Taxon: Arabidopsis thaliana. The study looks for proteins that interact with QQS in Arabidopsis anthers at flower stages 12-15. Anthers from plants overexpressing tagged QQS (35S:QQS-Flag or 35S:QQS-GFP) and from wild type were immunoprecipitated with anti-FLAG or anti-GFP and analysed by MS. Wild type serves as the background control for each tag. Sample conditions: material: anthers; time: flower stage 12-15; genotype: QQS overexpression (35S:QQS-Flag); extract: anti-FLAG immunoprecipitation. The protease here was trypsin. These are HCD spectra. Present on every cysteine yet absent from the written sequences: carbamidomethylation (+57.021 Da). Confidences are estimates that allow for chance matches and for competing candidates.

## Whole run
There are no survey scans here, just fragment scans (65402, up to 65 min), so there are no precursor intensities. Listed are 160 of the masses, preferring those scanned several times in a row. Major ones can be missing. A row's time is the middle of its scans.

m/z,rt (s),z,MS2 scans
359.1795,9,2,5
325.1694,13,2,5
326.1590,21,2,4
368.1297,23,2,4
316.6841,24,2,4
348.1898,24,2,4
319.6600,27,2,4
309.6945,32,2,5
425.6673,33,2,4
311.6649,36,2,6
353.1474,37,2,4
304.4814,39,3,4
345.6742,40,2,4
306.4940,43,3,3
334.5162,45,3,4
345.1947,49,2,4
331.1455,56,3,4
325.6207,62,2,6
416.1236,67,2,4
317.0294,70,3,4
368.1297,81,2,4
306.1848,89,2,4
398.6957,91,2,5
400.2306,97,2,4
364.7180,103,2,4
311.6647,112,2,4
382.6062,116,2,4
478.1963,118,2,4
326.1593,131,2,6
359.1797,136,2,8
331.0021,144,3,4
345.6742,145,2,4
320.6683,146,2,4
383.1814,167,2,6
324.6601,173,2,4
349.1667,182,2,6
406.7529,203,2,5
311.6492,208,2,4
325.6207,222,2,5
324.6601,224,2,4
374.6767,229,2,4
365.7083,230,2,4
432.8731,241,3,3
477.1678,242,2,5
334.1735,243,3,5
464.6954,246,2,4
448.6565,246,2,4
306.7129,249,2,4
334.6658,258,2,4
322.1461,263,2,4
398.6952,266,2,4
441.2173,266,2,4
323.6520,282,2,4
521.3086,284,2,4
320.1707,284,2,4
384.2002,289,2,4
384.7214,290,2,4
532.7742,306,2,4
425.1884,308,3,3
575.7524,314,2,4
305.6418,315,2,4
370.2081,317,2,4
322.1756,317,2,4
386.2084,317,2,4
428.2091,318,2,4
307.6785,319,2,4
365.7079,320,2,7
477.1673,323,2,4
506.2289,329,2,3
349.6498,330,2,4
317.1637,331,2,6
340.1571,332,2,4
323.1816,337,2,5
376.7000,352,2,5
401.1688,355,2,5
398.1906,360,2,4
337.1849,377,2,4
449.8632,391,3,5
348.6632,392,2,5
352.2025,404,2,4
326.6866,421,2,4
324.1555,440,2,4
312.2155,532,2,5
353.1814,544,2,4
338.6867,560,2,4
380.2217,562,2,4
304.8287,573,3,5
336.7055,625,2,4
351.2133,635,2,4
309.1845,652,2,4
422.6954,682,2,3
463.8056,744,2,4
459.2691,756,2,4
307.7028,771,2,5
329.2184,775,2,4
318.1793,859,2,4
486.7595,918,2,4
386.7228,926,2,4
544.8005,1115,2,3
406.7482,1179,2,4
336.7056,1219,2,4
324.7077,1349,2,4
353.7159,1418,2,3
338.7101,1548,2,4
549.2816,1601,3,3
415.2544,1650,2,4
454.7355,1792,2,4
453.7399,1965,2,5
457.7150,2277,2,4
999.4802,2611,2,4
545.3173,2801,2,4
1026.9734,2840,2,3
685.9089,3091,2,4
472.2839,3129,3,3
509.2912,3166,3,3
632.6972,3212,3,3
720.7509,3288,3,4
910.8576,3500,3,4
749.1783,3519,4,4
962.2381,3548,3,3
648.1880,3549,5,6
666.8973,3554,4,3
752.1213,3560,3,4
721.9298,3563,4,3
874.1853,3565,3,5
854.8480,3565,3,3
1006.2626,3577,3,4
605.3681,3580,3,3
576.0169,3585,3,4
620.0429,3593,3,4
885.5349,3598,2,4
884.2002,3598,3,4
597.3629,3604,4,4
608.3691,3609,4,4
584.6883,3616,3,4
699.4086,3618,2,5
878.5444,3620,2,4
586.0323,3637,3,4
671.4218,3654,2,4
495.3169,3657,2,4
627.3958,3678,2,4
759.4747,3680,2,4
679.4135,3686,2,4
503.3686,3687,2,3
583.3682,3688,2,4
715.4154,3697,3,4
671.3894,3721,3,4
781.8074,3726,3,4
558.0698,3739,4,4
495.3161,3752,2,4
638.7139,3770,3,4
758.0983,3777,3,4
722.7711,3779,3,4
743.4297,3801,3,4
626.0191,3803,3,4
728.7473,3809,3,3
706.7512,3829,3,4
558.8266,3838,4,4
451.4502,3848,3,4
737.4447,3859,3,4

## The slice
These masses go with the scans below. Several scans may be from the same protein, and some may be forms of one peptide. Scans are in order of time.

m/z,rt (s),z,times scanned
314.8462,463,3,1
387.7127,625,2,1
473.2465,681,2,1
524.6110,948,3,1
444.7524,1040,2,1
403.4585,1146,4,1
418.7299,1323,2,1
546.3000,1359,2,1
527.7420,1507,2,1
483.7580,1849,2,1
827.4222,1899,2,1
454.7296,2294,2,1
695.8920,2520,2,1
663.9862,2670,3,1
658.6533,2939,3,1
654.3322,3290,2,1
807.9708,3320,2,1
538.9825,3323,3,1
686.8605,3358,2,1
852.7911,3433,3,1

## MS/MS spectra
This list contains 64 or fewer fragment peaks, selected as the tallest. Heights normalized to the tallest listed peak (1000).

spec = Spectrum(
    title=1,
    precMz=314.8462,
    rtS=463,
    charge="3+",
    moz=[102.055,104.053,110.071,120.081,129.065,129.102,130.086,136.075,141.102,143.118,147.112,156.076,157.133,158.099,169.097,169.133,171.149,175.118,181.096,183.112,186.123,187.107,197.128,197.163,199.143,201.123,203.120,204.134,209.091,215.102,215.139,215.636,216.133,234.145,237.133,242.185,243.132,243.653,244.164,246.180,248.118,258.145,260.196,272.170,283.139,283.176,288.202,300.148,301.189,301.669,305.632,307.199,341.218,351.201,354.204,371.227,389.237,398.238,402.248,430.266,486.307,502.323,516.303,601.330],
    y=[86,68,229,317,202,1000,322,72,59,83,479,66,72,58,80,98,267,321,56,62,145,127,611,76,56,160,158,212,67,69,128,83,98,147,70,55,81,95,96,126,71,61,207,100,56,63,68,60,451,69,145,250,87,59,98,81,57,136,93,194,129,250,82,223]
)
Annotated peaks: 147.112 (y1), 204.134 (y2), 301.189 (y3), 486.307 (y5), 243.653 (y5^2), 601.330 (y6), 243.132 (b2), 129.102 (y1-H2O), 130.086 (y1-NH3), 186.123 (y2-H2O), 187.107 (y2-NH3), 283.176 (y3-H2O), 398.238 (y8-H2O^2), 102.055 (a1), 215.139 (a2)
Call: EIVDGKPGK
Posterior probability: 0.99
Source protein: Long chain acyl-CoA synthetase 4 (LACS4, Q9T0A0)

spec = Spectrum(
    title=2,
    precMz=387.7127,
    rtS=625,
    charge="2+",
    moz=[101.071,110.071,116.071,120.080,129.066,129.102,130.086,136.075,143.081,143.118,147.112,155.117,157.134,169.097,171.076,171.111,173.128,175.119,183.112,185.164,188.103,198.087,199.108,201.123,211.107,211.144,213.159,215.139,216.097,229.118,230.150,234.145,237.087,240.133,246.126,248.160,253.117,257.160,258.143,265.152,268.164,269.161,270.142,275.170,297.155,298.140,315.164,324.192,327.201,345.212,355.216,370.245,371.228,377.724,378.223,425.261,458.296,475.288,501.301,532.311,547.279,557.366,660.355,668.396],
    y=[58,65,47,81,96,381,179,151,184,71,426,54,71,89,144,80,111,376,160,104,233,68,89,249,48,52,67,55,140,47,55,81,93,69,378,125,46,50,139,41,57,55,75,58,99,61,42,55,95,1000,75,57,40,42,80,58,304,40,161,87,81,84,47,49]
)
Annotated peaks: 147.112 (y1), 234.145 (y2), 501.301 (y5), 129.102 (y1-H2O), 130.086 (y1-NH3), 246.126 (a2)
Call: CIPAVSK
Posterior probability: 0.30
Source protein: Protein ILITYHIA (ILA, F4I893), if the peptide is right

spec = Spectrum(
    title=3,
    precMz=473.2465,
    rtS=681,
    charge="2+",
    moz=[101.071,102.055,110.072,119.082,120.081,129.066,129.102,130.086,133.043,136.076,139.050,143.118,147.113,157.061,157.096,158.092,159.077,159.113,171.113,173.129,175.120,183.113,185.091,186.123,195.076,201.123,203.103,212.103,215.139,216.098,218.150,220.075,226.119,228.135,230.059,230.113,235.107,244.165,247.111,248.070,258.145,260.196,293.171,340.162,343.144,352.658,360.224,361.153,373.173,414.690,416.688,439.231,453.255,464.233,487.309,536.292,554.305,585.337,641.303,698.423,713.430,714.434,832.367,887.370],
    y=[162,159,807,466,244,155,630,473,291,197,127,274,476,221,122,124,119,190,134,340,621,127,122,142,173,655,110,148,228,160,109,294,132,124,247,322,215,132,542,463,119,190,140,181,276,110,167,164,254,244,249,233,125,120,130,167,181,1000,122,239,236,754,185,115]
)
Annotated peaks: 147.113 (y1), 360.224 (y3), 585.337 (y5), 293.171 (y5^2), 698.423 (y6), 248.070 (b2), 361.153 (b3), 129.102 (y1-H2O), 130.086 (y1-NH3), 230.059 (b2-H2O), 343.144 (b3-H2O), 133.043 (a1), 220.075 (a2), 340.162 (int PQN), 439.231 (int PQNV), 101.071 (immonium Q)
Call: CSLPQNVK
Posterior probability: 0.95
Source protein: Protein ILITYHIA (ILA, F4I893)

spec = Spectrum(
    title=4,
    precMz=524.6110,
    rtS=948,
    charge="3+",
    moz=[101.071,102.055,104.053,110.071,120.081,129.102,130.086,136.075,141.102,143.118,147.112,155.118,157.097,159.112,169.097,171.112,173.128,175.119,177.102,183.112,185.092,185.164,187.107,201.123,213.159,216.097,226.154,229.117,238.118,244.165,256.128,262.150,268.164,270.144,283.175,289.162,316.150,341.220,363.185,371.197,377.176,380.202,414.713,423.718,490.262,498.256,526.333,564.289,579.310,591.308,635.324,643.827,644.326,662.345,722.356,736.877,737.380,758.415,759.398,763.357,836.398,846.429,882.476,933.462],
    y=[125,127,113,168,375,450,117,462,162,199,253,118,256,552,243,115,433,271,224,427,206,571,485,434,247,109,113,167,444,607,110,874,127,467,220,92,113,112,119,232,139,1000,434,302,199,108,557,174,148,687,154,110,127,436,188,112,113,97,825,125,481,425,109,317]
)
Annotated peaks: 147.112 (y1), 244.165 (y2), 526.333 (y5), 882.476 (y8), 579.310 (y10^2), 643.827 (y11^2), 736.877 (y13^2), 187.107 (b2), 129.102 (y1-H2O), 130.086 (y1-NH3), 226.154 (y2-H2O), 169.097 (b2-H2O), 268.164 (b3-H2O), 159.112 (a2), 283.175 (int PGK), 316.150 (int SVE), 101.071 (immonium Q), 102.055 (immonium E), 120.081 (immonium F), 644.326 (y11^2 iso1), 737.380 (y13^2 iso1)
Call: VSVEFQNNQPGKPK
Posterior probability: 0.99
Source protein: hypothetical protein (At1g71080, A0A178WMK6)

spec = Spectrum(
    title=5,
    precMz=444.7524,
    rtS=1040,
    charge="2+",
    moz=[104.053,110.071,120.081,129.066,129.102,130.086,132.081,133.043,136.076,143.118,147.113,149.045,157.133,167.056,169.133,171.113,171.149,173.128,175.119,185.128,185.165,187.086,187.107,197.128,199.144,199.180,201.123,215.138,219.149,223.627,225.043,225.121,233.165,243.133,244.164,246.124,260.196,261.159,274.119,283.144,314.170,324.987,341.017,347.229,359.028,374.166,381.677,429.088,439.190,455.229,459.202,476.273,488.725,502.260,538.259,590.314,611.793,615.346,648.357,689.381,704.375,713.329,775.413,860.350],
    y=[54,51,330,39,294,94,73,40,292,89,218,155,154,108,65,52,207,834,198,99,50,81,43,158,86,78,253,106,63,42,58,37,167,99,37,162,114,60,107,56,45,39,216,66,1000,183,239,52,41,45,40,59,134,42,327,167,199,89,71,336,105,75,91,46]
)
Annotated peaks: 147.113 (y1), 704.375 (y6), 775.413 (y7), 185.128 (b2), 129.102 (y1-H2O), 130.086 (y1-NH3), 157.133 (a2), 133.043 (immonium C(cam))
Call: LACLNAVK
Posterior probability: 0.45
Source protein: Protein ILITYHIA (ILA, F4I893), if the peptide is right

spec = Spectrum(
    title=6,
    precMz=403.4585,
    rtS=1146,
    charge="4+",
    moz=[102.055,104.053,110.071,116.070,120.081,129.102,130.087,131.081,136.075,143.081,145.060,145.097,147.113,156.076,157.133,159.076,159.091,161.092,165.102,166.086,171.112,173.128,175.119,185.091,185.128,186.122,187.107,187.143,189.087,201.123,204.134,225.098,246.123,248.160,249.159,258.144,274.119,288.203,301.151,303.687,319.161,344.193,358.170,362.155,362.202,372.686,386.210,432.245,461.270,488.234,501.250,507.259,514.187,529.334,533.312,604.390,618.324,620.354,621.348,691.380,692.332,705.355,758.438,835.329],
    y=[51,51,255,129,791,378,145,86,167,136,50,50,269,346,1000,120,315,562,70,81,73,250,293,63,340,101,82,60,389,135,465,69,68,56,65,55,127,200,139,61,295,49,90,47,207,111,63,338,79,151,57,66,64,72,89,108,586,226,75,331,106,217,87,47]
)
Annotated peaks: 147.113 (y1), 204.134 (y2), 362.202 (y4), 461.270 (y5), 758.438 (y8), 185.128 (b2), 129.102 (y1-H2O), 130.087 (y1-NH3), 186.122 (y2-H2O), 187.107 (y2-NH3), 344.193 (y4-H2O), 157.133 (a2), 258.144 (int VGT), 362.155 (int SHH), 110.071 (immonium H), 120.081 (immonium F)
Call: AIFCSHHPSIVGTGK
Posterior probability: 0.90
Source protein: Protein ILITYHIA (ILA, F4I893)

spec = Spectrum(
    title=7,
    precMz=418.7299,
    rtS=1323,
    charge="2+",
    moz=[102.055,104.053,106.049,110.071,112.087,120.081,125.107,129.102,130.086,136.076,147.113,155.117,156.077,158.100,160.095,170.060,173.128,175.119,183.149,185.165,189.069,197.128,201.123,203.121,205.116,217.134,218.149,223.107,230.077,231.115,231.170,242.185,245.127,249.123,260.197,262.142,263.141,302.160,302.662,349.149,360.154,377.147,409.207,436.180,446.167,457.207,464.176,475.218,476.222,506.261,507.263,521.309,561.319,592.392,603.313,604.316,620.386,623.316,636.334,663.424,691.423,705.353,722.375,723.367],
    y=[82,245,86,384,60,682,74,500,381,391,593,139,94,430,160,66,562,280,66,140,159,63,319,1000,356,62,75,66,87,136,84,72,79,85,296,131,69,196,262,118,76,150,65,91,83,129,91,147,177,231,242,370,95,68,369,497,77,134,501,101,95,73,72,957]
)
Annotated peaks: 147.113 (y1), 260.197 (y2), 521.309 (y5), 636.334 (y6), 723.367 (y7), 201.123 (b2), 129.102 (y1-H2O), 130.086 (y1-NH3), 242.185 (y2-H2O), 705.353 (y7-H2O), 173.128 (a2), 230.077 (int DGG), 377.147 (int DGGF), 120.081 (immonium F)
Call: LSDGGFLK
Posterior probability: 0.99
Source protein: Long chain acyl-CoA synthetase 4 (LACS4, Q9T0A0)

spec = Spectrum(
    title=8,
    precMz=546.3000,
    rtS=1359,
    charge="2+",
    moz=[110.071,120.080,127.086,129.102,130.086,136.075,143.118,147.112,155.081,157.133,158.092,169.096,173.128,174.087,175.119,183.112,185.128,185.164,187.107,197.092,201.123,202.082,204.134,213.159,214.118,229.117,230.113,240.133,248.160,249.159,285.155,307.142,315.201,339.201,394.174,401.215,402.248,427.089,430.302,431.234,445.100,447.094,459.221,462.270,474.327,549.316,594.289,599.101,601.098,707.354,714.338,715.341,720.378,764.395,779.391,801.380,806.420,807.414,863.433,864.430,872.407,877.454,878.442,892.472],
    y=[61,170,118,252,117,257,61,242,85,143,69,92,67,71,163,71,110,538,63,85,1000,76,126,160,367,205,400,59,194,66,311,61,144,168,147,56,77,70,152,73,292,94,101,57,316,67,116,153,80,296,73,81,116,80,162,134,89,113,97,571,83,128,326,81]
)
Annotated peaks: 147.112 (y1), 307.142 (y2), 394.174 (y3), 594.289 (y5), 764.395 (y7), 878.442 (y8), 213.159 (b2), 129.102 (y1-H2O), 130.086 (y1-NH3), 185.164 (a2)
Call: IVNGLSISCK as its M+1 isotope
Posterior probability: 0.90
Source protein: Protein ILITYHIA (ILA, F4I893)

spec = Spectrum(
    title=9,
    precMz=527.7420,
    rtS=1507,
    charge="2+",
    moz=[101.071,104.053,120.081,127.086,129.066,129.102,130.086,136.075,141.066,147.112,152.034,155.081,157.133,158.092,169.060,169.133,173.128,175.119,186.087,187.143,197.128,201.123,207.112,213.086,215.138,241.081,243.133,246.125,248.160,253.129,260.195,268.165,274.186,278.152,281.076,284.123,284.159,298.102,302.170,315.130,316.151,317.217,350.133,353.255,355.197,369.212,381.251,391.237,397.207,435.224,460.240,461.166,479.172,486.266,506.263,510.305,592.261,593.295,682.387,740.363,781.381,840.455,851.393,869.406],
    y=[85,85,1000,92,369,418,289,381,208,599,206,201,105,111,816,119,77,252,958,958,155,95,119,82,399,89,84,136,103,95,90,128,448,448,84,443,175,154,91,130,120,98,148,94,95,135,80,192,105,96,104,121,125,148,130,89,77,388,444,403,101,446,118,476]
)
Annotated peaks: 147.112 (y1), 278.152 (y2), 391.237 (y3), 506.263 (y4), 593.295 (y5), 740.363 (y6), 869.406 (y7), 186.087 (b2), 315.130 (b3), 129.102 (y1-H2O), 130.086 (y1-NH3), 851.393 (y7-H2O), 169.060 (b2-NH3), 298.102 (b3-NH3), 158.092 (a2), 316.151 (int SDI), 350.133 (int FSD), 479.172 (int EFSD), 101.071 (immonium Q), 104.053 (immonium M), 120.081 (immonium F)
Call: GQEFSDIMK
Posterior probability: 0.90
Source protein: Profilin-4 (PRF4, Q38904)

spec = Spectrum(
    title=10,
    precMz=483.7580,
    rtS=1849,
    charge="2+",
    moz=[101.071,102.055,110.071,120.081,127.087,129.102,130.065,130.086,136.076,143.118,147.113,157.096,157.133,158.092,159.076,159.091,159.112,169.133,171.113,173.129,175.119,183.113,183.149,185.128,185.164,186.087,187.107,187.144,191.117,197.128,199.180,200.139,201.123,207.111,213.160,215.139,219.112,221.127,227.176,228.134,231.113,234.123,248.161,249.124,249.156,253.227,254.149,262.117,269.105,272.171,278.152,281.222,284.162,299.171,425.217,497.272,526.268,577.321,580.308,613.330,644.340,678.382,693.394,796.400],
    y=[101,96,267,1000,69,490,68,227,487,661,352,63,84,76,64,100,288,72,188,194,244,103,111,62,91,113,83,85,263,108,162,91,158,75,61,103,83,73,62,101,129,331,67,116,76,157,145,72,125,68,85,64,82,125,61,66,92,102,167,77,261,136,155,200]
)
Annotated peaks: 147.113 (y1), 278.152 (y2), 425.217 (y3), 526.268 (y4), 796.400 (y7), 171.113 (b2), 228.134 (b3), 129.102 (y1-H2O), 130.086 (y1-NH3), 143.118 (a2), 200.139 (a3), 120.081 (immonium F)
Call: GLGNVTFMK
Posterior probability: 0.99
Source protein: Protein ILITYHIA (ILA, F4I893)

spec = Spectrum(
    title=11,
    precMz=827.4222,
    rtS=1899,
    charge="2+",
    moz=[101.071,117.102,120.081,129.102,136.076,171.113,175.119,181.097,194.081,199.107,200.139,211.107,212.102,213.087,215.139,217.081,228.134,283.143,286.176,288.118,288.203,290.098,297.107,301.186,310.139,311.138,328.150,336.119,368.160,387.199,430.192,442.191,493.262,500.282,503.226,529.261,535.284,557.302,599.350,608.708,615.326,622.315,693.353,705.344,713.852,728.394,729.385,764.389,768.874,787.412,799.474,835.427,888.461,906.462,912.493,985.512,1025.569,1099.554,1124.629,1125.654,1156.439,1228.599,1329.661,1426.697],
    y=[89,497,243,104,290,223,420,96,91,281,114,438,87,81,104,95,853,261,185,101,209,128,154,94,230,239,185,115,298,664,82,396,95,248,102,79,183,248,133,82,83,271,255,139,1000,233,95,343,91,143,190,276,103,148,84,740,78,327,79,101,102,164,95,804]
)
Annotated peaks: 175.119 (y1), 387.199 (y3), 500.282 (y4), 599.350 (y5), 787.412 (y7), 888.461 (y8), 985.512 (y9), 493.262 (y9^2), 1099.554 (y10), 1228.599 (y11), 1426.697 (y13), 713.852 (y13^2), 228.134 (b2), 705.344 (y13-NH3^2), 768.874 (y14-H2O^2), 211.107 (b2-NH3), 200.139 (a2), 171.113 (int PT-CO), 181.097 (int PT-H2O), 199.107 (int PT), 212.102 (int NP), 213.087 (int PD), 310.139 (int PTE-H2O), 328.150 (int PTE), 442.191 (int PTEN), 101.071 (immonium Q)
Call: VQPTENPTGMVLPDR
Posterior probability: 0.90
Source protein: Ras-related protein RABF2b (RABF2B, Q9SN68)

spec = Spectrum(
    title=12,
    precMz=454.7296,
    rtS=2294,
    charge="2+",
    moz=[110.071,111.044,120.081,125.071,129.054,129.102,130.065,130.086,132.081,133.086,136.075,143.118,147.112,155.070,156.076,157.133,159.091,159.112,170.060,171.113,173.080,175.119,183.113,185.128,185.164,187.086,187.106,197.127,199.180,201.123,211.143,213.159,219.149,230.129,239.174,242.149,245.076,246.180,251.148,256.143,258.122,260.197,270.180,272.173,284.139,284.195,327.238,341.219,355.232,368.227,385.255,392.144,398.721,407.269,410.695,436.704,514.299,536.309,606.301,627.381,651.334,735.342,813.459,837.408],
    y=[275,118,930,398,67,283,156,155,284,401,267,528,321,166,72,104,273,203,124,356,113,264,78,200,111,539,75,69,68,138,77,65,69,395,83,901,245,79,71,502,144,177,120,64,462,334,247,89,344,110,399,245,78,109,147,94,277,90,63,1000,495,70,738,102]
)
Annotated peaks: 147.112 (y1), 260.197 (y2), 407.269 (y3), 536.309 (y4), 651.334 (y5), 837.408 (y6), 258.122 (b2), 129.102 (y1-H2O), 130.086 (y1-NH3), 410.695 (y6-NH3^2), 230.129 (a2), 392.144 (int DEF), 120.081 (immonium F), 159.091 (immonium W)
Call: AWDEFLK
Posterior probability: 0.95
Source protein: Long chain acyl-CoA synthetase 4 (LACS4, Q9T0A0)

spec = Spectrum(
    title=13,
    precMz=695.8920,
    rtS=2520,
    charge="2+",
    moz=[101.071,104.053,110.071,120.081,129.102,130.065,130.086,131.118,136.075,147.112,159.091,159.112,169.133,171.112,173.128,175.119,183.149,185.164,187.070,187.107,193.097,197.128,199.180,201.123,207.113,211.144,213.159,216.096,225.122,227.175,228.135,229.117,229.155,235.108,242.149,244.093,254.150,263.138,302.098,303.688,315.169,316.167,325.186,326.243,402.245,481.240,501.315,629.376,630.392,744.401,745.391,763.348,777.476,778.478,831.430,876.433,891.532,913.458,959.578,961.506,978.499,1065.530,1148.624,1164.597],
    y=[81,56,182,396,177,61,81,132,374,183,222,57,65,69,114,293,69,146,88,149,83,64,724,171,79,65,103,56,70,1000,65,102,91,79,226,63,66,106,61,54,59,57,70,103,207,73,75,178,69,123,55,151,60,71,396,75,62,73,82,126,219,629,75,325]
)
Annotated peaks: 175.119 (y1), 402.245 (y4), 501.315 (y5), 629.376 (y6), 744.401 (y7), 831.430 (y8), 978.499 (y9), 1065.530 (y10), 1164.597 (y11), 227.175 (b2), 326.243 (b3), 481.240 (y9-NH3^2), 199.180 (a2), 159.112 (int VS-CO), 171.112 (int AV), 185.164 (int LV-CO), 187.107 (int VS), 207.113 (int SF-CO), 213.159 (int LV), 216.096 (int DQ-CO), 228.135 (int QV), 235.108 (int SF), 244.093 (int DQ), 101.071 (immonium Q), 120.081 (immonium F)
Call: LLVSFSDQVGAVR
Posterior probability: 0.99
Source protein: Protein ILITYHIA (ILA, F4I893)

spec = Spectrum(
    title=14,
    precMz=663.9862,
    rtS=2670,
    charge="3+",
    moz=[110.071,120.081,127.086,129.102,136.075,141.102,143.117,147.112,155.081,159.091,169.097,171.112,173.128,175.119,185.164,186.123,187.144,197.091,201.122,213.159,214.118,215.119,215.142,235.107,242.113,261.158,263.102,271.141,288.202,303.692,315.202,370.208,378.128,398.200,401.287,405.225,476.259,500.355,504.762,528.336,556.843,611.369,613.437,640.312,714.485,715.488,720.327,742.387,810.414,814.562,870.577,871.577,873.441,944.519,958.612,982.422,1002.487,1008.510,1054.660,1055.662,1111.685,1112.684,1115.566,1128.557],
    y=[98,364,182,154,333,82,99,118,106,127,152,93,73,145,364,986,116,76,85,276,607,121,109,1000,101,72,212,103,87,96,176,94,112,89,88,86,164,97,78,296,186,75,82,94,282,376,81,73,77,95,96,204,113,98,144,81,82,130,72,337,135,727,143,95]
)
Annotated peaks: 147.112 (y1), 640.312 (y6), 810.414 (y8), 1008.510 (y10), 504.762 (y10^2), 742.387 (y15^2), 263.102 (b2), 378.128 (b3), 982.422 (b9), 129.102 (y1-H2O), 201.122 (y2-NH3), 944.519 (y10-CH4SO), 235.107 (a2), 405.225 (int PGHL), 476.259 (int PGHLA), 110.071 (immonium H), 120.081 (immonium F)
Call: DFDEPGHLAPTGLFM[+15.9949]AGAK
Posterior probability: 0.90
Source protein: Profilin-4 (PRF4, Q38904)
Probable co-eluting peptide: LVLEDGSIWPAK [z=2] - 213.159 (b2), 315.202 (y3), 873.441 (y8), 1002.487 (y9), 1115.566 (y10)

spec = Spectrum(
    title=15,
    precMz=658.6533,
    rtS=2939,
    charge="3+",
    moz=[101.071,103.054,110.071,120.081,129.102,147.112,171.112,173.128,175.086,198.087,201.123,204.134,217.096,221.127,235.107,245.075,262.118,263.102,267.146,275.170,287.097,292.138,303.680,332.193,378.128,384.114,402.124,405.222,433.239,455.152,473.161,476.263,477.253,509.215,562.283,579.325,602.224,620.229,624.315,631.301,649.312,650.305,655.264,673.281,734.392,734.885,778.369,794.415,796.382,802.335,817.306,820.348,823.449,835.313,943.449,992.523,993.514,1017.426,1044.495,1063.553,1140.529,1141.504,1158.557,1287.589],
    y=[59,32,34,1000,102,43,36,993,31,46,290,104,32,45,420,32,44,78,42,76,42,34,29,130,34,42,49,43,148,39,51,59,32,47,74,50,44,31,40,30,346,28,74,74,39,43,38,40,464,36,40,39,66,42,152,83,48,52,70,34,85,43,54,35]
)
Against scan 14, this peptide measures about 16.00 Da lighter. The peaks in common include scan 14's b2, b3 and y1. Moved by the same mass, divided by the ion's charge: scan 14's y6 to 624.315, y8 to 794.415, y10 to 992.523, y15^2 to 734.392.
Annotated peaks: 147.112 (y1), 275.170 (y3), 477.253 (y5), 624.315 (y6), 794.415 (y8), 992.523 (y10), 1063.553 (y11), 734.392 (y15^2), 263.102 (b2), 378.128 (b3), 129.102 (y1-H2O), 201.123 (y2-NH3), 235.107 (a2), 292.138 (int PGH), 405.222 (int PGHL), 476.263 (int PGHLA), 110.071 (immonium H), 120.081 (immonium F)
Call: DFDEPGHLAPTGLFMAGAK
Posterior probability: 0.98
Source protein: Profilin-4 (PRF4, Q38904)

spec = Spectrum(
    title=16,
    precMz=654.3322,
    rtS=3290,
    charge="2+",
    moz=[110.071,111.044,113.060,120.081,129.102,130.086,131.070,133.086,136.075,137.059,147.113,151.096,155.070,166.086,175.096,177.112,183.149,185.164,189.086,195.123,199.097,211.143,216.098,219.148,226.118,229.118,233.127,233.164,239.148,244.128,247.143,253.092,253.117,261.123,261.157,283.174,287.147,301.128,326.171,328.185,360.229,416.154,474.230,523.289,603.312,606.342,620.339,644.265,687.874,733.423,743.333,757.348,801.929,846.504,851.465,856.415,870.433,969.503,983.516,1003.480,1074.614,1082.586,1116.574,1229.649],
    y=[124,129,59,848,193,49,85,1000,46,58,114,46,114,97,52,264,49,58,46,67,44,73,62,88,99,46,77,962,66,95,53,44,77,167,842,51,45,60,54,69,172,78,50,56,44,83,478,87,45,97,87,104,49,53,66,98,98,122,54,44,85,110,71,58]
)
Annotated peaks: 166.086 (y1), 253.117 (y2), 229.118 (b2), 326.171 (b3), 120.081 (immonium F)
Call: IDPLVGDLMTSF
Posterior probability: 0.35
Source protein: Protein ILITYHIA (ILA, F4I893), if the peptide is right

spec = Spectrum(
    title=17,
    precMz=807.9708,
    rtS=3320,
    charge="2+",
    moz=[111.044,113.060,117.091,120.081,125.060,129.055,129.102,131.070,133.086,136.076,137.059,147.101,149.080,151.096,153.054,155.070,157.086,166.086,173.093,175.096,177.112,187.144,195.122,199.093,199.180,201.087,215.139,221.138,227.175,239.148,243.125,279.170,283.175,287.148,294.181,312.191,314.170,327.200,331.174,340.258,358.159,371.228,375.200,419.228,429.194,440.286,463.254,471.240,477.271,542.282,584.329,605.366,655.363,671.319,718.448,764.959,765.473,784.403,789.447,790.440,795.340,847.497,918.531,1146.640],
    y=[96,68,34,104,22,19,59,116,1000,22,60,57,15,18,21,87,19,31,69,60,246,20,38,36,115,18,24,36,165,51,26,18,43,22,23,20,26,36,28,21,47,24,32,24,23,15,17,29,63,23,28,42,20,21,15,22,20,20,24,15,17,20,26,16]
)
Annotated peaks: 166.086 (y1), 279.170 (y2), 477.271 (y4), 605.366 (y5), 718.448 (y6), 847.497 (y7), 918.531 (y8), 1146.640 (y10), 227.175 (b2), 340.258 (b3), 584.329 (b5), 199.180 (a2), 120.081 (immonium F)
Call: LLIEDLAELKPTIF
Posterior probability: 0.99
Source protein: Long chain acyl-CoA synthetase 4 (LACS4, Q9T0A0)

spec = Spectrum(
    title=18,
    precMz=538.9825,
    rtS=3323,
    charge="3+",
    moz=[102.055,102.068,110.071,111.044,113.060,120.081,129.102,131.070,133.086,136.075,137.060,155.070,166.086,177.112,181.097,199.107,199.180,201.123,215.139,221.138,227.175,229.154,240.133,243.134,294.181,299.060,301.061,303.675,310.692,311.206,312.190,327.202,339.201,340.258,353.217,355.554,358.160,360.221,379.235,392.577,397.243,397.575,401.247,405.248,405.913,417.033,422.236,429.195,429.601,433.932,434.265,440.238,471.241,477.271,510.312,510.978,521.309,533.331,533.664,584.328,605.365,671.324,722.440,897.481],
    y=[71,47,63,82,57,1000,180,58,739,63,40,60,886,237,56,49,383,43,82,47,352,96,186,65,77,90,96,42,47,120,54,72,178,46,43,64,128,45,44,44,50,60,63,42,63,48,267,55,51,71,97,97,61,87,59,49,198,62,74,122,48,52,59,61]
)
The same neutral mass as scan 17, in a different charge state and at about the same time. Shared peaks include that scan's b2, b3, b5, y1, y4 and y5.
Annotated peaks: 166.086 (y1), 477.271 (y4), 605.365 (y5), 227.175 (b2), 340.258 (b3), 584.328 (b5), 294.181 (y5-H2O^2), 199.180 (a2), 312.190 (int PTI), 327.202 (int KPT), 358.160 (int IED), 429.195 (int EDLA), 471.241 (int LIED), 102.055 (immonium E), 120.081 (immonium F)
Call: LLIEDLAELKPTIF
Posterior probability: 0.99
Source protein: Long chain acyl-CoA synthetase 4 (LACS4, Q9T0A0)

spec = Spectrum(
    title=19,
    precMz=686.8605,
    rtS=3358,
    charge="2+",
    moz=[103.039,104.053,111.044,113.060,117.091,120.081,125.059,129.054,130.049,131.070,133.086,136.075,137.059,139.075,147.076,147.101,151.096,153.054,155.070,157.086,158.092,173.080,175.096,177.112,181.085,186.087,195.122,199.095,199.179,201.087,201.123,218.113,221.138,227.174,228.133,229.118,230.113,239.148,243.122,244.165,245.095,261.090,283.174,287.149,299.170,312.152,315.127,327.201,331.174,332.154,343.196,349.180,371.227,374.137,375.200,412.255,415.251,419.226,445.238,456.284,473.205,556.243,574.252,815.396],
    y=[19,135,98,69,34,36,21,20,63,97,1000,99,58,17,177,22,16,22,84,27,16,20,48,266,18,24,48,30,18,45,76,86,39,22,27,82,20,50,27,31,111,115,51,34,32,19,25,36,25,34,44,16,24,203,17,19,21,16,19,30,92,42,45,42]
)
Annotated peaks: nothing assigned
Call: not identified

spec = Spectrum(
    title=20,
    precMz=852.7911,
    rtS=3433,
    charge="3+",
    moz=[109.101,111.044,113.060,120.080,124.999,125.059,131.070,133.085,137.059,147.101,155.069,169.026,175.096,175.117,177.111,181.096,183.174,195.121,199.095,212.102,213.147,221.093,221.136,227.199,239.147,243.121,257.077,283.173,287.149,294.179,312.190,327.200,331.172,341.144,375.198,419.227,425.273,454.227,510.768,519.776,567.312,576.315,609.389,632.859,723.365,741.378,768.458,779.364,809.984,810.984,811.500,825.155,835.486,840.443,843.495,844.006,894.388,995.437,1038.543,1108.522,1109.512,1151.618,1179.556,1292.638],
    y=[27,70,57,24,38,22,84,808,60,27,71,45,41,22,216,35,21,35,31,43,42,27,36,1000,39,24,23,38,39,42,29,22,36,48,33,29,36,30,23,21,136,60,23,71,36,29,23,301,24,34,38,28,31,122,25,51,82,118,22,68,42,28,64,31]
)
Annotated peaks: 175.117 (y1), 779.364 (y6), 894.388 (y7), 995.437 (y8), 1108.522 (y9), 1179.556 (y10), 1292.638 (y11), 212.102 (b2), 341.144 (b3), 454.227 (b4), 741.378 (b7), 840.443 (b8), 1038.543 (b10), 1151.618 (b11), 723.365 (b7-H2O), 294.179 (int PTL-H2O), 312.190 (int PTL), 425.273 (int PTLL)
Call: NPEISSLVPTLLLALTDPNEYTR
Posterior probability: 0.99
Source protein: Protein ILITYHIA (ILA, F4I893)

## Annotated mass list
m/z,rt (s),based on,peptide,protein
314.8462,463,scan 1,EIVDGKPGK,LACS4
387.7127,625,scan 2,CIPAVSK (only a guess),"ILA, if the peptide is right"
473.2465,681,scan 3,CSLPQNVK,ILA
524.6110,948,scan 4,VSVEFQNNQPGKPK,hypothetical protein (A0A178WMK6)
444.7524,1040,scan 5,LACLNAVK (only a guess),"ILA, if the peptide is right"
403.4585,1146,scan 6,AIFCSHHPSIVGTGK,ILA
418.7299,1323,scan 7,LSDGGFLK,LACS4
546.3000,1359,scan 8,IVNGLSISCK as its M+1 isotope,ILA
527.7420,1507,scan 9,GQEFSDIMK,PRF4
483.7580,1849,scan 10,GLGNVTFMK,ILA
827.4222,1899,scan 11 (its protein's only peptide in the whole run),VQPTENPTGMVLPDR,RABF2B (rests on one peptide)
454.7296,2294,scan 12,AWDEFLK,LACS4
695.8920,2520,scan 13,LLVSFSDQVGAVR,ILA
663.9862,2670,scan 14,DFDEPGHLAPTGLFM[+15.9949]AGAK,PRF4
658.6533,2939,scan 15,DFDEPGHLAPTGLFMAGAK,PRF4
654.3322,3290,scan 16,IDPLVGDLMTSF (only a guess),"ILA, if the peptide is right"
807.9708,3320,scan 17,LLIEDLAELKPTIF,LACS4
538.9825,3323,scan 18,LLIEDLAELKPTIF,LACS4
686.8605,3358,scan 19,unlabelled,-
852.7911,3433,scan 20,NPEISSLVPTLLLALTDPNEYTR,ILA

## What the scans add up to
- Scans 1, 7, 12, 17 and 18: 4 peptides of Long chain acyl-CoA synthetase 4 (LACS4, Q9T0A0). These scans cover residues 68-76, 202-208, 306-319 and 337-344 of its 666 residues.
- Scans 3, 6, 8, 10, 13 and 20: 6 peptides of Protein ILITYHIA (ILA, F4I893). These scans cover residues 194-202, 768-782, 1066-1075, 1152-1159, 1487-1499 and 1600-1622 of its 2696 residues. Scans 2, 5 and 16 may belong here too.
- Scans 9, 14 and 15: 2 peptides of Profilin-4 (PRF4, Q38904). These scans cover residues 47-74 of its 134 residues.